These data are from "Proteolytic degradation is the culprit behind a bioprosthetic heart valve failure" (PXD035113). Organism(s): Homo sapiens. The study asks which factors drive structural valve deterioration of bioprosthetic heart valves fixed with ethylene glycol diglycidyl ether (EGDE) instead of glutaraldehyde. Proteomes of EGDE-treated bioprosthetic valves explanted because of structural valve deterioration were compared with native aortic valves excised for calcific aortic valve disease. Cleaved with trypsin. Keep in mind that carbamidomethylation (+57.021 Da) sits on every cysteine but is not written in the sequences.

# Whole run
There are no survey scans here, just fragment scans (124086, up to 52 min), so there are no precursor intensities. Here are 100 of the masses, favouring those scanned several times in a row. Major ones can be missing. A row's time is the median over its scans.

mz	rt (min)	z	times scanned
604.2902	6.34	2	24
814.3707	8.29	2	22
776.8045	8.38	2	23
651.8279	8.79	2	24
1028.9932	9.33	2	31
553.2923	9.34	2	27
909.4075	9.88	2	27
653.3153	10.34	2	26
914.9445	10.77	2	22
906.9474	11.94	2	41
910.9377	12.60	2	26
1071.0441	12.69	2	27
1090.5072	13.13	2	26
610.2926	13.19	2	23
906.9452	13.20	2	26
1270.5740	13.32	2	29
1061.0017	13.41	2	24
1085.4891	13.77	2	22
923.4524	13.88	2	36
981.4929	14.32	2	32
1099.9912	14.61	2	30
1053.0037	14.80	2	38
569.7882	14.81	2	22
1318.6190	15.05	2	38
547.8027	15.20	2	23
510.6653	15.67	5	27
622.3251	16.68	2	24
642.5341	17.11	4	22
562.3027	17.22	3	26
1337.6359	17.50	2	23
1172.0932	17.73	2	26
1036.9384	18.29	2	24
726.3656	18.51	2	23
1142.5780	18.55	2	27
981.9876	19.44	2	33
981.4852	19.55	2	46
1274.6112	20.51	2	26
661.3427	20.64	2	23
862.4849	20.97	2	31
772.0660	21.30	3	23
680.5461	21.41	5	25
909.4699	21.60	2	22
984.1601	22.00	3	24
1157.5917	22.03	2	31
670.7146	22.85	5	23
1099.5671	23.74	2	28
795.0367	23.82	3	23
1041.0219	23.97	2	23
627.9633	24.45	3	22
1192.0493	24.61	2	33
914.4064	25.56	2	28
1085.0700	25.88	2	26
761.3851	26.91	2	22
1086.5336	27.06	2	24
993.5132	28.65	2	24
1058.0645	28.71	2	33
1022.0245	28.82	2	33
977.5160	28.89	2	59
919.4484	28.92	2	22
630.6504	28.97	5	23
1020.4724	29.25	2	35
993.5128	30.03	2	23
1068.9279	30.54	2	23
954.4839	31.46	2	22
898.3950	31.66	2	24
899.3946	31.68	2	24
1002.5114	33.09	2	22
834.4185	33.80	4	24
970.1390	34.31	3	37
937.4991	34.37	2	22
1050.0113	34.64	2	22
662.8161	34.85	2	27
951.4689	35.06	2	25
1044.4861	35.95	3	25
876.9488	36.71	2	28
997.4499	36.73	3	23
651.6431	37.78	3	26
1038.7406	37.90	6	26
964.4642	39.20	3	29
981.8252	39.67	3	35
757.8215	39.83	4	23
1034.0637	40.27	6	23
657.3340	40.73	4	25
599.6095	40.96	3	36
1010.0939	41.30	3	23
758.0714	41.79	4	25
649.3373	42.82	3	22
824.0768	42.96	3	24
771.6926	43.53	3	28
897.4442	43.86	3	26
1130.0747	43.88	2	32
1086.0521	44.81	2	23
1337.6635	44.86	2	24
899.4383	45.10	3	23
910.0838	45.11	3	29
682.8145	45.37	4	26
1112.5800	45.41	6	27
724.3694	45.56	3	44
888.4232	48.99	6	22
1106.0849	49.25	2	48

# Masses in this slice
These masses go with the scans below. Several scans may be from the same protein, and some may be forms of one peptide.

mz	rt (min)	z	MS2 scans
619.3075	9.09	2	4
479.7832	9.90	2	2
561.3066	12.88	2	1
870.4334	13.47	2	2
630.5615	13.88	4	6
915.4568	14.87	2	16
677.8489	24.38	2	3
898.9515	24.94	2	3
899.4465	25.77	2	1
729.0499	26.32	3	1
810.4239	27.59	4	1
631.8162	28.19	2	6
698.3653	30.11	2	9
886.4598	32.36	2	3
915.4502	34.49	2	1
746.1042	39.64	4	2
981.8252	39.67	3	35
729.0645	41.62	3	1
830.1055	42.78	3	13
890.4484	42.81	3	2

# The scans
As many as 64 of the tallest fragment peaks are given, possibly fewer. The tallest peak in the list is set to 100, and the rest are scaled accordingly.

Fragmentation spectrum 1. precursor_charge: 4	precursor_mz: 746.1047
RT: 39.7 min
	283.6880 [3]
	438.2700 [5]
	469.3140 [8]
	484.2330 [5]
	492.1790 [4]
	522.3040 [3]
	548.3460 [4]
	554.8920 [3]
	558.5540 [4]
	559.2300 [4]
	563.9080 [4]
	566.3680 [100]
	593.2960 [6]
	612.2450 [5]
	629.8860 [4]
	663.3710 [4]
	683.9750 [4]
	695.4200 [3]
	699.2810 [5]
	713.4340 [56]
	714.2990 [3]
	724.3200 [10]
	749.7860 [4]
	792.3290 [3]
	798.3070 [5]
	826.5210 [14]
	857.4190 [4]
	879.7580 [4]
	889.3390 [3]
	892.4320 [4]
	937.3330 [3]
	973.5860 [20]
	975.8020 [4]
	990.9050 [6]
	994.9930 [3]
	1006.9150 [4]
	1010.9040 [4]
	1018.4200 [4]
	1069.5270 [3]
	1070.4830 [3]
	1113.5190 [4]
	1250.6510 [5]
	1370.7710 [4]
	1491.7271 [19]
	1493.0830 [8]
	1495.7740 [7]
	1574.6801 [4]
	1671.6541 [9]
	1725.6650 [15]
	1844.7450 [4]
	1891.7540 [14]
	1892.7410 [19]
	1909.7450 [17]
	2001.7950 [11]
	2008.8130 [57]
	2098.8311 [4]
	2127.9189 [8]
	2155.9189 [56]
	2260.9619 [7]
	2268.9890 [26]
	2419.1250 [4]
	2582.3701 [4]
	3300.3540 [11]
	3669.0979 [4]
Best match: YGPPCPSCPAPEFLGGPSVFLFPPKPK, carrying a calcium ion in place of two protons (+37.947 Da) at an undetermined site, probability 0.40; alternatively something else, probability 0.60
Protein: Immunoglobulin heavy constant gamma 4 (IGHG4, P01861), if the peptide is right
Fragment assignments: 283.69 = y5^2 | 469.31 = y4 | 566.37 = y5 | 713.43 = y6 | 826.52 = y7 | 973.59 = y8 | 1370.77 = y13 | 1725.67 = b16 | 1891.75 = b18-H2O | 1909.75 = b18 | 2008.81 = b19 | 2155.92 = b20 | 2268.99 = b21

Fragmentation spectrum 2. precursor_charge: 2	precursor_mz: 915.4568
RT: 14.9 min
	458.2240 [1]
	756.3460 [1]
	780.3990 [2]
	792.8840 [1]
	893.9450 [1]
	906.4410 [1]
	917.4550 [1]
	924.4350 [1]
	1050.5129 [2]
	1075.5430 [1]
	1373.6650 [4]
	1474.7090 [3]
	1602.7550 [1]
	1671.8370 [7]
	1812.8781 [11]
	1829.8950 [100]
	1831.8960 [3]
Best match: no reliable match

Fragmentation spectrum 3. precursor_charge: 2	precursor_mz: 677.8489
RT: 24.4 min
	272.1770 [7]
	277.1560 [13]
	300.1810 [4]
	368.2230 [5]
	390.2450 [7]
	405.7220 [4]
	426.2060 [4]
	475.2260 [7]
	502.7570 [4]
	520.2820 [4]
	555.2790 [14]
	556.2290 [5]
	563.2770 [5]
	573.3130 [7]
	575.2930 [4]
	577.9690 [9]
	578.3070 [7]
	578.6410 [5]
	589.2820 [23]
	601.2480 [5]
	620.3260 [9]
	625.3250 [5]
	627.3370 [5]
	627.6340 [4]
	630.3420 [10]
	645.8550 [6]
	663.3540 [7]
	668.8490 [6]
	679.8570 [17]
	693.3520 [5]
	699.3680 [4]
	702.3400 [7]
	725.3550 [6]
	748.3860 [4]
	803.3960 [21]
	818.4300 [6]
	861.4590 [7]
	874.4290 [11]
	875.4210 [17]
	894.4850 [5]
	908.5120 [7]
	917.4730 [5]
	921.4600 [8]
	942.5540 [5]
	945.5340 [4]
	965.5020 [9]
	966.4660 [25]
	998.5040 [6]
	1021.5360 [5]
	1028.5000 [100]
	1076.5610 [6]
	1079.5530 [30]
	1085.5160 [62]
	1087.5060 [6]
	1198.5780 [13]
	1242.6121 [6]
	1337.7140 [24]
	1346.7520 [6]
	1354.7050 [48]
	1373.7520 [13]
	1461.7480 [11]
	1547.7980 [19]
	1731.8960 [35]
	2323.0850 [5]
Best match: VGLGPGPM(+15.99)GLMGPR, probability 0.40; alternatively VGLGPGP(+15.99)MGLMGPR, probability 0.15; alternatively VGLGP(+15.99)GPMGLMGPR, probability 0.10; alternatively something else, probability 0.35
Localization is not certain.
Protein: Collagen alpha-2(I) chain (COL1A2, P08123), if the peptide is right
Fragment assignments, taking the likeliest candidate: 272.18 = y2 | 573.31 = y5 | 630.34 = y6 | 645.86 = precursor-CH4SO^2 | 668.85 = precursor-H2O^2 | 725.36 = b8 | 874.43 = y8 | 1028.50 = y10 | 1085.52 = y11

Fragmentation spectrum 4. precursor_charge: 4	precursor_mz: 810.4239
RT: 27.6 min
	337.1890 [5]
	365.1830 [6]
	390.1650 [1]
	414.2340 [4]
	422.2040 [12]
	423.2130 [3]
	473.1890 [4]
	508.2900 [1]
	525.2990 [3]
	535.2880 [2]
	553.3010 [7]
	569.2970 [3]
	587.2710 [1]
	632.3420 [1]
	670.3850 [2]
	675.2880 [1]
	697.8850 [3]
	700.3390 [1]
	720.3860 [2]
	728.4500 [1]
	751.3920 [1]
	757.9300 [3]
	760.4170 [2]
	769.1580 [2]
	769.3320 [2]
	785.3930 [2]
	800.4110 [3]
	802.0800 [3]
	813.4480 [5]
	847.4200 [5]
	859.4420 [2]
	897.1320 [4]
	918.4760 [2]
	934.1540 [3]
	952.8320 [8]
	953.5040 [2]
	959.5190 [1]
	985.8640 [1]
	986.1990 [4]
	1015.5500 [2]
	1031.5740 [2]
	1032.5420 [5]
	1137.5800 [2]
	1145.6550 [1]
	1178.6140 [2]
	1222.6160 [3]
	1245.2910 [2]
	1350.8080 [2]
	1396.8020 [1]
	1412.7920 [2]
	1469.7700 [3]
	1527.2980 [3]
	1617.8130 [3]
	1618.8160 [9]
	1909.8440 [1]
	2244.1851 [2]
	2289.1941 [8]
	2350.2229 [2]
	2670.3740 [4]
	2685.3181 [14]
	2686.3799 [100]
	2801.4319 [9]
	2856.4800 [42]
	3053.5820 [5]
Best match: unknown

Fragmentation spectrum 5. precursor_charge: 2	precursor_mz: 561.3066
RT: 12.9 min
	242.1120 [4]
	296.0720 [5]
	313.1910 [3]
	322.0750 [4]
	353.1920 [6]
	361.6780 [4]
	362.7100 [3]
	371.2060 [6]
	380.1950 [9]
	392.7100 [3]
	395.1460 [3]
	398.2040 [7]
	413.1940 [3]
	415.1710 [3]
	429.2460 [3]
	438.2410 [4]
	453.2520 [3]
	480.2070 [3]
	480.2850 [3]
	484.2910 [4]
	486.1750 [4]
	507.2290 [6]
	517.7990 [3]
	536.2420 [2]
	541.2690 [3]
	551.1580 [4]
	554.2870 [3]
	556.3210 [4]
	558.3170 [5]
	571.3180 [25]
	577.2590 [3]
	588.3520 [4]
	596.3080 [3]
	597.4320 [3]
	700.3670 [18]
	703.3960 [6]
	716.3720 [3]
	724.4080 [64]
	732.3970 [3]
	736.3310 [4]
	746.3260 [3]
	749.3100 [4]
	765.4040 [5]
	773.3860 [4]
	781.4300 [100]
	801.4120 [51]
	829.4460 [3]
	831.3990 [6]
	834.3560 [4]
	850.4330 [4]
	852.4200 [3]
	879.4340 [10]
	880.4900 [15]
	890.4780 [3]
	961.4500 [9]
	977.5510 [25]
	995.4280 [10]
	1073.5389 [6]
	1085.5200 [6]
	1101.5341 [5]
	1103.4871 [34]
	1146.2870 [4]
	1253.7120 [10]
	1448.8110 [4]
Best match: SGPVGPAGAVGPR, probability 0.99
Protein: Collagen alpha-2(I) chain (COL1A2, P08123)
Fragment assignments: 242.11 = b3 | 362.71 = y8^2 | 380.20 = b5-H2O | 398.20 = b5 | 517.80 = y12^2 | 556.32 = y6 | 724.41 = y8 | 781.43 = y9 | 850.43 = b11 | 880.49 = y10 | 977.55 = y11

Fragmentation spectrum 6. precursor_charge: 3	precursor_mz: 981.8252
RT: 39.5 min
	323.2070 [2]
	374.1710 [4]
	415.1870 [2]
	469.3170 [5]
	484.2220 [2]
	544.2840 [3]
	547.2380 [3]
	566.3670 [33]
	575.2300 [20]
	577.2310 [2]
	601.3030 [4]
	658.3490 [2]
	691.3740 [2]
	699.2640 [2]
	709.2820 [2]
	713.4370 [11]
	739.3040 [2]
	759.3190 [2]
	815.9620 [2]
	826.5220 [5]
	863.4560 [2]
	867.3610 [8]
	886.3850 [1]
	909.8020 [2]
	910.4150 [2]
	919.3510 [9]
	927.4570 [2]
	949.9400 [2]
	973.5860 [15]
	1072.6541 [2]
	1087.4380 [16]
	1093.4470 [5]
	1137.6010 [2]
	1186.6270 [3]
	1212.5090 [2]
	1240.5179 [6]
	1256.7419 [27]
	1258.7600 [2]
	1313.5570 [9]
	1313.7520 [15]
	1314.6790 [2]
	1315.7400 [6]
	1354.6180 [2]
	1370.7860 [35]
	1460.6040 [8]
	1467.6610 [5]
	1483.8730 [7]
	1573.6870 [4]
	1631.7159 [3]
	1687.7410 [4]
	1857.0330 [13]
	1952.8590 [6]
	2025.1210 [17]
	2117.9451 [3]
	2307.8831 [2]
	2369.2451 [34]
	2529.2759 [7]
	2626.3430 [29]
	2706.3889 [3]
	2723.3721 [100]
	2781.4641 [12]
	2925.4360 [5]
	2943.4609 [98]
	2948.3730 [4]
Best match: YGPPCPSCPAPEFLGGPSVFLFPPKPK, probability 0.99
Protein: Immunoglobulin heavy constant gamma 4 (IGHG4, P01861)
Fragment assignments: 323.21 = PPK internal | 374.17 = PEF internal | 469.32 = y4 | 547.24 = a5 | 566.37 = y5 | 575.23 = b5 | 601.30 = PEFLGG internal | 699.26 = PPCPSC internal | 713.44 = y6 | 759.32 = b7 | 815.96 = y15^2 | 826.52 = y7 | 919.35 = b8 | 973.59 = y8 | 1072.65 = y9 | 1087.44 = b10 | 1256.74 = y11 | 1313.75 = y12 | 1370.79 = y13 | 1460.60 = b13 | 1483.87 = y14 | 1573.69 = b14 | 1687.74 = b16 | 1857.03 = y17 | 1952.86 = b19-H2O | 2025.12 = y19 | 2117.95 = b20 | 2369.25 = y22 | 2529.28 = y23 | 2626.34 = y24 | 2706.39 = y25-NH3 | 2723.37 = y25 | 2943.46 = precursor

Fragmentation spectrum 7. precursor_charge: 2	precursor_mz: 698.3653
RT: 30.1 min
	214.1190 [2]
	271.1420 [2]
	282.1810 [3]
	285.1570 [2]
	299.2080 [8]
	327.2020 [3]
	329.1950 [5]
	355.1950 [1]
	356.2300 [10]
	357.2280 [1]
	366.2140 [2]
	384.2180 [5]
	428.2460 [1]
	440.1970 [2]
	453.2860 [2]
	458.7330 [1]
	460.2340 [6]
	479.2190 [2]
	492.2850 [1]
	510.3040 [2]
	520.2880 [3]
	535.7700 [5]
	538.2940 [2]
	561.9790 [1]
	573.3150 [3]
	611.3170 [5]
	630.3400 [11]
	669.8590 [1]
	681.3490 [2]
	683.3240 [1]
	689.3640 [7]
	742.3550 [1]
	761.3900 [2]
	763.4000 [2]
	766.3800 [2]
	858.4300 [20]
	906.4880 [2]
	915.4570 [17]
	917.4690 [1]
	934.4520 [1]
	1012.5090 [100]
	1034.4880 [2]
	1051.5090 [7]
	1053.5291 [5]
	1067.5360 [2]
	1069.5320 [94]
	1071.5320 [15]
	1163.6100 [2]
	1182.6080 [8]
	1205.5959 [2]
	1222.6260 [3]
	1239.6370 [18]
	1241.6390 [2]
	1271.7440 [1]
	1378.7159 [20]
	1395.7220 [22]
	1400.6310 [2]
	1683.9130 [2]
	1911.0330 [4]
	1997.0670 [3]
Best match: GVGLGPGPMGLMGPR, probability 0.99
Protein: Collagen alpha-2(I) chain (COL1A2, P08123)
Fragment assignments: 214.12 = b3 | 299.21 = a4 | 327.20 = b4 | 329.20 = y3 | 356.23 = a5 | 366.21 = b5-H2O | 384.22 = b5 | 440.20 = PGPMG internal | 460.23 = y4 | 510.30 = a7 | 520.29 = b7-H2O | 538.29 = b7 | 573.32 = y5 | 630.34 = y6 | 669.86 = y14^2 | 689.36 = precursor-H2O^2 | 761.39 = y7 | 766.38 = b9 | 858.43 = y8 | 915.46 = y9 | 1012.51 = y10 | 1067.54 = b12 | 1069.53 = y11 | 1182.61 = y12 | 1222.63 = y13-NH3 | 1239.64 = y13 | 1395.72 = precursor

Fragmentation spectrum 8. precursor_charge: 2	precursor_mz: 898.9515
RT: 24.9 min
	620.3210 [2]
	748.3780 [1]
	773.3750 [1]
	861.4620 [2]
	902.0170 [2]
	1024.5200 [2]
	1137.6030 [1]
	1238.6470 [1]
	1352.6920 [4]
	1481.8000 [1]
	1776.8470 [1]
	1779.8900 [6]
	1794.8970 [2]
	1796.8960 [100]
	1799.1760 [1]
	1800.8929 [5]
Best match: DNSKNTLYLQMNSLR, probability 0.90
Protein: Immunoglobulin heavy variable 3-23 (IGHV3-23, P01764) (or a close relative)
Fragment assignments: 620.32 = y5 | 748.38 = y6 | 773.38 = b7 | 861.46 = y7 | 1024.52 = y8 | 1137.60 = y9 | 1238.65 = y10 | 1352.69 = y11 | 1796.90 = precursor

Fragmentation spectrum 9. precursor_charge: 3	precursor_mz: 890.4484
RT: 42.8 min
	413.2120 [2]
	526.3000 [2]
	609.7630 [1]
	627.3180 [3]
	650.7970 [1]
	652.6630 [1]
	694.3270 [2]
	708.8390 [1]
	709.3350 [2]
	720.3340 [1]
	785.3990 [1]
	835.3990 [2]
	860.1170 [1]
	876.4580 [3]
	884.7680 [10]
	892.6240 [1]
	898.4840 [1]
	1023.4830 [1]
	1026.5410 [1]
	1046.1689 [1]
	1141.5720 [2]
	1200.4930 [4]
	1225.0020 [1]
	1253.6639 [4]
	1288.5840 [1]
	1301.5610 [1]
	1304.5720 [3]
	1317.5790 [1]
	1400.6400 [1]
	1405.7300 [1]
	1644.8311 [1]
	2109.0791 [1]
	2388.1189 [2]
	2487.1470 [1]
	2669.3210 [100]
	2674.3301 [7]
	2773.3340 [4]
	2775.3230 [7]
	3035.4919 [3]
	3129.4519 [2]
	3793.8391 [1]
Best match: no confident match

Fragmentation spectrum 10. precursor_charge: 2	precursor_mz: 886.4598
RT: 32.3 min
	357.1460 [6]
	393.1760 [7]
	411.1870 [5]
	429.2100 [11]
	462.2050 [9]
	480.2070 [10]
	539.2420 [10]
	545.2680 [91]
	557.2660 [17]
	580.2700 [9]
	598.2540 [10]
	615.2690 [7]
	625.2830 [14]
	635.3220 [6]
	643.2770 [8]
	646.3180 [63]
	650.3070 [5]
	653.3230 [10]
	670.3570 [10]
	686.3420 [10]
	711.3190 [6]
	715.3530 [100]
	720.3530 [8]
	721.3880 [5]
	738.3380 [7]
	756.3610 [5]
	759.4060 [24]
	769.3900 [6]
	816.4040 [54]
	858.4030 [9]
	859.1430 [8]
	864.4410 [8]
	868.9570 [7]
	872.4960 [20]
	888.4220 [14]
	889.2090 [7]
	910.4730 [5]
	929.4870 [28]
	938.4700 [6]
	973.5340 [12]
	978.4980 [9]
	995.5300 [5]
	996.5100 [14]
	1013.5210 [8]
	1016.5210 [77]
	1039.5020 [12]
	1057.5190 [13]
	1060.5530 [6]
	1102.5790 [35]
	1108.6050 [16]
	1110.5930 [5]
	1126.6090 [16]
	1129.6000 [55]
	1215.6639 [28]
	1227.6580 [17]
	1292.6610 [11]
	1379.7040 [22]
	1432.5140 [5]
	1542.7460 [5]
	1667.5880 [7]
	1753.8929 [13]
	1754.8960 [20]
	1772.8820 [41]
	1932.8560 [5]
Best match: SLNNQIETLLTPEGSR, probability 0.99
Protein: Collagen alpha-2(I) chain (COL1A2, P08123)
Fragment assignments: 429.21 = b4 | 545.27 = y5 | 557.27 = b5 | 646.32 = y6 | 653.32 = b6-NH3 | 670.36 = b6 | 759.41 = y7 | 872.50 = y8 | 973.53 = y9 | 995.53 = b9-H2O | 996.51 = b9-NH3 | 1013.52 = b9 | 1102.58 = y10 | 1108.61 = b10-H2O | 1126.61 = b10 | 1215.66 = y11 | 1227.66 = b11

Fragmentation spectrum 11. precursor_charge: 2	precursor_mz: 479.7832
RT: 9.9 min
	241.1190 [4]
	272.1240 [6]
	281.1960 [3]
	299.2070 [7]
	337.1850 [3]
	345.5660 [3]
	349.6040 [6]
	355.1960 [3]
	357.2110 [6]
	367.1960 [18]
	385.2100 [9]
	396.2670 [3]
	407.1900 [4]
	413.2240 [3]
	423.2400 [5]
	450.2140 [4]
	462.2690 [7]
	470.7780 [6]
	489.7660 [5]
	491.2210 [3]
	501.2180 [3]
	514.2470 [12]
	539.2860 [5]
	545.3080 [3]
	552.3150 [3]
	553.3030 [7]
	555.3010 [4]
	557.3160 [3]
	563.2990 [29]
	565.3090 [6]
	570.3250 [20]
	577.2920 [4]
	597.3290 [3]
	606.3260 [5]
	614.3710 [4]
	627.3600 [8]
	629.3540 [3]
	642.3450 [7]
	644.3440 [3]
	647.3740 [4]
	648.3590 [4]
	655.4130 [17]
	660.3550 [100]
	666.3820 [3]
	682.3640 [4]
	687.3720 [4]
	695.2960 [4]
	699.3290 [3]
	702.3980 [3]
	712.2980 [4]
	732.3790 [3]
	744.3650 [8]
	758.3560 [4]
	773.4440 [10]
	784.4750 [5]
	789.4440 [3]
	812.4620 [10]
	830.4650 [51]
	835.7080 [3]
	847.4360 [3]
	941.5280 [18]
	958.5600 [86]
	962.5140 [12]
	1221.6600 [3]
Best match: KGLPSSIEK, probability 0.99
Protein: Immunoglobulin heavy constant gamma 4 (IGHG4, P01861)
Fragment assignments: 272.12 = PSS internal | 281.20 = b3-H2O | 299.21 = b3 | 355.20 = GLPS internal | 385.21 = LPSS internal | 396.27 = b4 | 470.78 = precursor-H2O^2 | 552.32 = b6-H2O | 553.30 = b6-NH3 | 563.30 = y5 | 570.33 = b6 | 642.35 = y6-H2O | 660.36 = y6 | 666.38 = b7-NH3 | 773.44 = y7 | 812.46 = b8 | 830.47 = y8 | 958.56 = precursor

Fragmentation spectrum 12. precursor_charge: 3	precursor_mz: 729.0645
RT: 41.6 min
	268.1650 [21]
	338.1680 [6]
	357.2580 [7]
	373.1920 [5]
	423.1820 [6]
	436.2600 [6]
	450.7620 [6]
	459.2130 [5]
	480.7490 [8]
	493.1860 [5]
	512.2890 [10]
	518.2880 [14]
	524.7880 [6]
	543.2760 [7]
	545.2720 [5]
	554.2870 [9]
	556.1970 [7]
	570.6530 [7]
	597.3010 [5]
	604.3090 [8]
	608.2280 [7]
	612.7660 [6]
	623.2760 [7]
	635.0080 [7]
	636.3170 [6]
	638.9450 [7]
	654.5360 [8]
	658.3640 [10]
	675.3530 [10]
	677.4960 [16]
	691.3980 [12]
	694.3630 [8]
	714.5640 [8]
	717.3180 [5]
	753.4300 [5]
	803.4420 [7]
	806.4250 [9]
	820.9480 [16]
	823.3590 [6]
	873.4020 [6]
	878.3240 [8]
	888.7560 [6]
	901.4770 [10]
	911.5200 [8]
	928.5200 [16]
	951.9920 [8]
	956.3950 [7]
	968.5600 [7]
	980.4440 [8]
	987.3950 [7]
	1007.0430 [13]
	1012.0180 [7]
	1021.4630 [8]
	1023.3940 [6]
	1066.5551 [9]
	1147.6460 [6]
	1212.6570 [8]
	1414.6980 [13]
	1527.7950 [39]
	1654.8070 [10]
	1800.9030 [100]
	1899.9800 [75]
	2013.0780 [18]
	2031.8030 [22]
Best match: ATLKSLNNQIETLLTPEGSR, probability 0.15; alternatively VFAVSHGRESKPLTAQQTTK, probability 0.15; alternatively something else, probability 0.70
The fragments do not clearly separate these candidates.
Protein: Collagen alpha-2(I) chain (COL1A2, P08123), if the peptide is right
Fragment assignments, taking the likeliest candidate: 268.17 = b3-H2O | 543.28 = y10-NH3^2 | 545.27 = y5 | 820.95 = b15^2 | 1007.04 = y18^2 | 1212.66 = b11 | 1899.98 = y17 | 2013.08 = y18

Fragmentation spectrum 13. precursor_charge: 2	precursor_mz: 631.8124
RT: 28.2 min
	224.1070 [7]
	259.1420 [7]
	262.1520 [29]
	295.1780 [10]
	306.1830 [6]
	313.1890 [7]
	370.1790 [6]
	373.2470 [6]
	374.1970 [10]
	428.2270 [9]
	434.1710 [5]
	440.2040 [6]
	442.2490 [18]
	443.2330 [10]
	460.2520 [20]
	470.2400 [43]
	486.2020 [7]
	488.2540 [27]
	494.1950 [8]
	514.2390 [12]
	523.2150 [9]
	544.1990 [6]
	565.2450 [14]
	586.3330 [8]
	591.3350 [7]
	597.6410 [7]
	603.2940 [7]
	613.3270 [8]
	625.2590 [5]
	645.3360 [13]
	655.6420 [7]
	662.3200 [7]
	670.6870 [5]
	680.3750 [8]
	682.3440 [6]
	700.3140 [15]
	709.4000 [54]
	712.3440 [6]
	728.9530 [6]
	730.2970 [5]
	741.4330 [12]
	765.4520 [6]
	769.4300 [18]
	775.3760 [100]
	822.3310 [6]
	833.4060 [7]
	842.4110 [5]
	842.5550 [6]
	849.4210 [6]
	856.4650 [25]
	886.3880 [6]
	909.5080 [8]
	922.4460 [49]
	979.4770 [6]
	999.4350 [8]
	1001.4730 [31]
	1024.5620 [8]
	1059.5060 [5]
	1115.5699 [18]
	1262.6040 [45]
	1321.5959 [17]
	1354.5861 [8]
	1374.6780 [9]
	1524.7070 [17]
Best match: GLP(+15.99)GFP(+15.99)GFPGER, probability 0.35; alternatively something else, probability 0.65
Protein: Collagen alpha-4(IV) chain (COL4A4, P53420), if the peptide is right
Fragment assignments: 470.24 = b5-H2O | 488.25 = b5 | 603.29 = y11^2 | 662.32 = y6 | 775.38 = y7 | 922.45 = y8 | 979.48 = y9

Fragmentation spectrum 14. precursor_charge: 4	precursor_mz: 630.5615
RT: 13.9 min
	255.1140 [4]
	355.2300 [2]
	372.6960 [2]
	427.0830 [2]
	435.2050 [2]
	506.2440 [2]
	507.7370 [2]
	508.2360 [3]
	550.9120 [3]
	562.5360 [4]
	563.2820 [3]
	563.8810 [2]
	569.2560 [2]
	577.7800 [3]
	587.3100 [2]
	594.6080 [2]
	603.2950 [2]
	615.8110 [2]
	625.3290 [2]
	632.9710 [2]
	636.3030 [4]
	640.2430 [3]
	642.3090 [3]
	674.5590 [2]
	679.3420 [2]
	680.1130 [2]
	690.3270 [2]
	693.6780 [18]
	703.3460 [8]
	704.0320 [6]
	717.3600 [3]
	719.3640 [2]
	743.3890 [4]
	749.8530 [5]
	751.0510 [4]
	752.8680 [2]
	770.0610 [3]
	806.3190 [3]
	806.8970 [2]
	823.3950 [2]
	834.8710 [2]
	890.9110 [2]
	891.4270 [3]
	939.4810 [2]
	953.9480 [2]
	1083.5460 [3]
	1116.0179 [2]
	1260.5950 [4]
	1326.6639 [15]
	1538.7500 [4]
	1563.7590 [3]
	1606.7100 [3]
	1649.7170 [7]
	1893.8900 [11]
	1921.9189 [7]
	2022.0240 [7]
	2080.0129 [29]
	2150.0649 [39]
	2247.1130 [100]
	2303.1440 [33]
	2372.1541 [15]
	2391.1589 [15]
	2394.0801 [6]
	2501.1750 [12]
Best match: unassigned

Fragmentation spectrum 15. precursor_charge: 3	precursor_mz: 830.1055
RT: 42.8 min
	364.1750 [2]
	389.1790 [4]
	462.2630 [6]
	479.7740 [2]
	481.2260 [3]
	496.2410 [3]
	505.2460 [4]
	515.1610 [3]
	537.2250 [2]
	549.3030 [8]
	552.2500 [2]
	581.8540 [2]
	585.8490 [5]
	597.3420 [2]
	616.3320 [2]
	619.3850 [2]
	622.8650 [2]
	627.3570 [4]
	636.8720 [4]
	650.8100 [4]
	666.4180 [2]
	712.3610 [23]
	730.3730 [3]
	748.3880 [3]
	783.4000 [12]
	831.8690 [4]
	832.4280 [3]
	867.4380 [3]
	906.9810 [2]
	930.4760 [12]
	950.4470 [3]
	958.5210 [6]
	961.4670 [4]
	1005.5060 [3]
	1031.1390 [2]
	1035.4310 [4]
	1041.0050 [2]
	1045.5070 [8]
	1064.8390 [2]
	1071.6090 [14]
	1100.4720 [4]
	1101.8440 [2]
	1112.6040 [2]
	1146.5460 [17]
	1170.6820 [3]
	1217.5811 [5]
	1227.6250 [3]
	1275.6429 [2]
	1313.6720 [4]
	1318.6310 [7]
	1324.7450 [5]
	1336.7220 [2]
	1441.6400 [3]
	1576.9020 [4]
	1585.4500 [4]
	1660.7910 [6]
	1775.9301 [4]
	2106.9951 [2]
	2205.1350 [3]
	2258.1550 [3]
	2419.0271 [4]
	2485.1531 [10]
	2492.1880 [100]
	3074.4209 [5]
Best match: VKVEPLYELVTATDFAYSSTVR, probability 0.99
Protein: Complement component C8 beta chain (C8B, P07358)
Fragment assignments: 462.26 = y4 | 479.77 = b8^2 | 549.30 = y5 | 585.85 = b10^2 | 616.33 = PLYEL internal | 627.36 = b11-H2O^2 | 650.81 = y12-H2O^2 | 666.42 = b6 | 712.36 = y6 | 783.40 = y7 | 930.48 = y8 | 958.52 = b8 | 1005.51 = b18-NH3^2 | 1045.51 = y9 | 1071.61 = b9 | 1146.55 = y10 | 1170.68 = b10 | 1217.58 = y11 | 1318.63 = y12 | 1324.75 = b12-H2O

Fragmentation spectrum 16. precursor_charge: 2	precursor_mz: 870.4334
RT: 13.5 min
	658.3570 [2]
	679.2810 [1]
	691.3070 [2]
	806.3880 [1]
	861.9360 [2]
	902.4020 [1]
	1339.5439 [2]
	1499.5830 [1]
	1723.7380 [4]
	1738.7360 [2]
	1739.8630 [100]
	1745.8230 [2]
Best match: KPYNVESYTPQTQGK, probability 0.60; alternatively something else, probability 0.40
Protein: Complement component C8 beta chain (C8B, P07358), if the peptide is right
Fragment assignments: 658.36 = y6 | 806.39 = y14^2 | 861.94 = precursor-NH3^2 | 1739.86 = precursor

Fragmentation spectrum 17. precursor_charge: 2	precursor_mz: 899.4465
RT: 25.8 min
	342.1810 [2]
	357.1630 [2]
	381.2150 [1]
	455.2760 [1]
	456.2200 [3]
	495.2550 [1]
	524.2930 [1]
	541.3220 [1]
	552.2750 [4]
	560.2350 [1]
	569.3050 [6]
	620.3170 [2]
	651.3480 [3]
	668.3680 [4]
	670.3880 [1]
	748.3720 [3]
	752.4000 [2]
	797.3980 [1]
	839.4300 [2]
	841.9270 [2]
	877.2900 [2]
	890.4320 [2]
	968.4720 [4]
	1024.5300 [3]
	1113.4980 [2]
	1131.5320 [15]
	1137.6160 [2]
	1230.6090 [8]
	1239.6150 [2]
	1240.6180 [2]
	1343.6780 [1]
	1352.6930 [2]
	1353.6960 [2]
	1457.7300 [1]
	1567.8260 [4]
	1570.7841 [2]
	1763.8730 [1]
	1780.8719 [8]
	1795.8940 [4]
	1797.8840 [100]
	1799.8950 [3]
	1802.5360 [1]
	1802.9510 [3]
Compared with scan 8, this peptide measures about 0.99 Da heavier. Shared peaks include that scan's y5, y6, y8, y9 and y11.
Best match: DN(+0.98)SKNTLYLQMNSLR, probability 0.80; alternatively DNSKN(+0.98)TLYLQMNSLR, probability 0.05; alternatively something else, probability 0.15
Localization is not certain.
Protein: Immunoglobulin heavy variable 3-23 (IGHV3-23, P01764) (or a close relative)
Fragment assignments, taking the likeliest candidate: 560.24 = b5 | 569.31 = y9^2 | 620.32 = y5 | 748.37 = y6 | 841.93 = y14^2 | 890.43 = precursor-H2O^2 | 1024.53 = y8 | 1137.62 = y9 | 1352.69 = y11 | 1353.70 = y11 M+1 | 1567.83 = y13 | 1797.88 = precursor

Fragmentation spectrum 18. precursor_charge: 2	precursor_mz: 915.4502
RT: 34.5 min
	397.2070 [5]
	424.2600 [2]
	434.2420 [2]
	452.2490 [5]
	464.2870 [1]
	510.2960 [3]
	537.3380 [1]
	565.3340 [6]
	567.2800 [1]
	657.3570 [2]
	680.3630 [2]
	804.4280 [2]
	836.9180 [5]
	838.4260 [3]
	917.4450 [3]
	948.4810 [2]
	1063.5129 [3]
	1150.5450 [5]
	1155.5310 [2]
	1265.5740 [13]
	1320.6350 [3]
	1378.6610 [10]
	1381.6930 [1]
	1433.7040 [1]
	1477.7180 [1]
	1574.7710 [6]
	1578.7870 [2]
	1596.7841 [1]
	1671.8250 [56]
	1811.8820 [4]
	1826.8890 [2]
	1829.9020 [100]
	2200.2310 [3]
Best match: none found

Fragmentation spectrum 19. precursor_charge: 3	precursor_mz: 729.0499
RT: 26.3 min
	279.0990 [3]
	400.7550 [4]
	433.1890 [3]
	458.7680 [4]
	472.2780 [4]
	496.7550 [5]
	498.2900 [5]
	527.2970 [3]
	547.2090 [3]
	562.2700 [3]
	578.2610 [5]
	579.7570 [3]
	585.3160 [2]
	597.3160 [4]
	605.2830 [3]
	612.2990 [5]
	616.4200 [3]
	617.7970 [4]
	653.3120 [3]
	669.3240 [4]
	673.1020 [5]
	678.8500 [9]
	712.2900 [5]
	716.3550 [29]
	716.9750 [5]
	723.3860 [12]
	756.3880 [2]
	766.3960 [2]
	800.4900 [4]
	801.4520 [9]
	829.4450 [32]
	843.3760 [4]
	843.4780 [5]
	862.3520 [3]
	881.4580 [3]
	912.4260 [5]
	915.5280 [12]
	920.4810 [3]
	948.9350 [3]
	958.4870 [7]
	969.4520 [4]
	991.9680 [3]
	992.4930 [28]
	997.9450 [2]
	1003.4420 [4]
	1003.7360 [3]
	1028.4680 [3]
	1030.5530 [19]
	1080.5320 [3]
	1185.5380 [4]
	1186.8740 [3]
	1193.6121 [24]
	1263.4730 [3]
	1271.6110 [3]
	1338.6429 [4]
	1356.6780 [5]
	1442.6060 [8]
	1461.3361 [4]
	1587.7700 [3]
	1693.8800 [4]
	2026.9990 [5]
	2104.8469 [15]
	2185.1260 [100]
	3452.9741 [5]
Best match: LRPMSMLYYDDGQNIIKK, probability 0.90
Protein: Inhibin beta A chain (INHBA, P08476)
Fragment assignments: 400.76 = y7^2 | 496.76 = b8^2 | 498.29 = b4 | 585.32 = b5 | 597.32 = y10^2 | 678.85 = y11^2 | 716.36 = b6 | 800.49 = y7 | 801.45 = a7 | 829.45 = b7 | 915.53 = y8 | 958.49 = y16^2 | 992.49 = b8 | 1030.55 = y9 | 1193.61 = y10 | 1338.64 = y11-H2O | 1356.68 = y11 | 2185.13 = precursor

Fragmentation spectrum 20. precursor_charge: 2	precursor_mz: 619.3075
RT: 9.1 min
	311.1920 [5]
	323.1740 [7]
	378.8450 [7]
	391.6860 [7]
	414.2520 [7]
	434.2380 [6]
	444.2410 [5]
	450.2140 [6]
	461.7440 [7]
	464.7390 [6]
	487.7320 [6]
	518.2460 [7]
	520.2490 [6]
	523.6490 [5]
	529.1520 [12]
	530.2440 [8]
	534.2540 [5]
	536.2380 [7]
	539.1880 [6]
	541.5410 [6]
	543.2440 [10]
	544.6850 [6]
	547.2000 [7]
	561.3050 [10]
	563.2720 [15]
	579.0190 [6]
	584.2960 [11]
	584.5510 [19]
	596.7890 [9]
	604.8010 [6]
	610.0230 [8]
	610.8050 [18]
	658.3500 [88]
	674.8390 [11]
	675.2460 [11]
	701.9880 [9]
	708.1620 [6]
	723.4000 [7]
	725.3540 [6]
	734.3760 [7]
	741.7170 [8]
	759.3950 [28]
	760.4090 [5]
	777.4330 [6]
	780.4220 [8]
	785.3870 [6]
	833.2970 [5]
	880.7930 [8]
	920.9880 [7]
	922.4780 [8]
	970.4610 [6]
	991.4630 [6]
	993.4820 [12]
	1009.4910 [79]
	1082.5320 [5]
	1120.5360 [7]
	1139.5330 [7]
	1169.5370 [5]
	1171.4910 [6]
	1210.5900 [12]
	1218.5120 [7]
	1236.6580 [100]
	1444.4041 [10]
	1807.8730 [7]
Best match: VESYTPQTQGK, probability 0.99
Protein: Complement component C8 beta chain (C8B, P07358)
Fragment assignments: 461.74 = y8^2 | 561.31 = y5 | 610.81 = precursor-NH3^2 | 658.35 = y6 | 759.40 = y7 | 922.48 = y8 | 1009.49 = y9 | 1120.54 = y10-H2O

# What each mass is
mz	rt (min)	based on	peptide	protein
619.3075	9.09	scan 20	VESYTPQTQGK	C8B
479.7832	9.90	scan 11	KGLPSSIEK	IGHG4
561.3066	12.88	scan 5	SGPVGPAGAVGPR	COL1A2
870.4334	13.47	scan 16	KPYNVESYTPQTQGK (uncertain)	C8B, if the peptide is right
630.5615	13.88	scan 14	unlabelled	-
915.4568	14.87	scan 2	unlabelled	-
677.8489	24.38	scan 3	VGLGPGPM(+15.99)GLMGPR (only a guess)	COL1A2, if the peptide is right
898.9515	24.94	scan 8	DNSKNTLYLQMNSLR	IGHV3-23 (or a close relative)
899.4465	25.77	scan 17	DN(+0.98)SKNTLYLQMNSLR (site uncertain)	IGHV3-23 (or a close relative)
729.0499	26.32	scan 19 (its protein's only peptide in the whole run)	LRPMSMLYYDDGQNIIKK	INHBA (rests on one peptide)
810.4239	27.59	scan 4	unlabelled	-
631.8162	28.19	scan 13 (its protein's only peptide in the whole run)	GLP(+15.99)GFP(+15.99)GFPGER (only a guess)	COL4A4, if the peptide is right (rests on one peptide)
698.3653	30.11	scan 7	GVGLGPGPMGLMGPR	COL1A2
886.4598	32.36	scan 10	SLNNQIETLLTPEGSR	COL1A2
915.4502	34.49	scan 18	unlabelled	-
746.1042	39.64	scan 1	YGPPCPSCPAPEFLGGPSVFLFPPKPK plus a calcium ion in place of two protons (+37.947 Da), site not determined (only a guess)	IGHG4, if the peptide is right
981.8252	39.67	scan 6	YGPPCPSCPAPEFLGGPSVFLFPPKPK	IGHG4
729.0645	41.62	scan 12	ATLKSLNNQIETLLTPEGSR (only a guess)	COL1A2, if the peptide is right
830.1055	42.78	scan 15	VKVEPLYELVTATDFAYSSTVR	C8B
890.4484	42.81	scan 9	unlabelled	-

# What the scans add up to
- Scans 5, 7 and 10: 3 peptides of Collagen alpha-2(I) chain (COL1A2, P08123). These scans cover residues 85-99, 984-996 and 1141-1156 of its 1366 residues. Scans 3 and 12 may belong here too.
- Scans 6 and 11: 2 peptides of Immunoglobulin heavy constant gamma 4 (IGHG4, P01861). These scans cover residues 102-128 and 206-214 of its 396 residues. Scan 1 may belong here too.
- Scans 15 and 20: 2 peptides of Complement component C8 beta chain (C8B, P07358). These scans cover residues 216-226 and 465-486 of its 591 residues. Scan 16 may belong here too.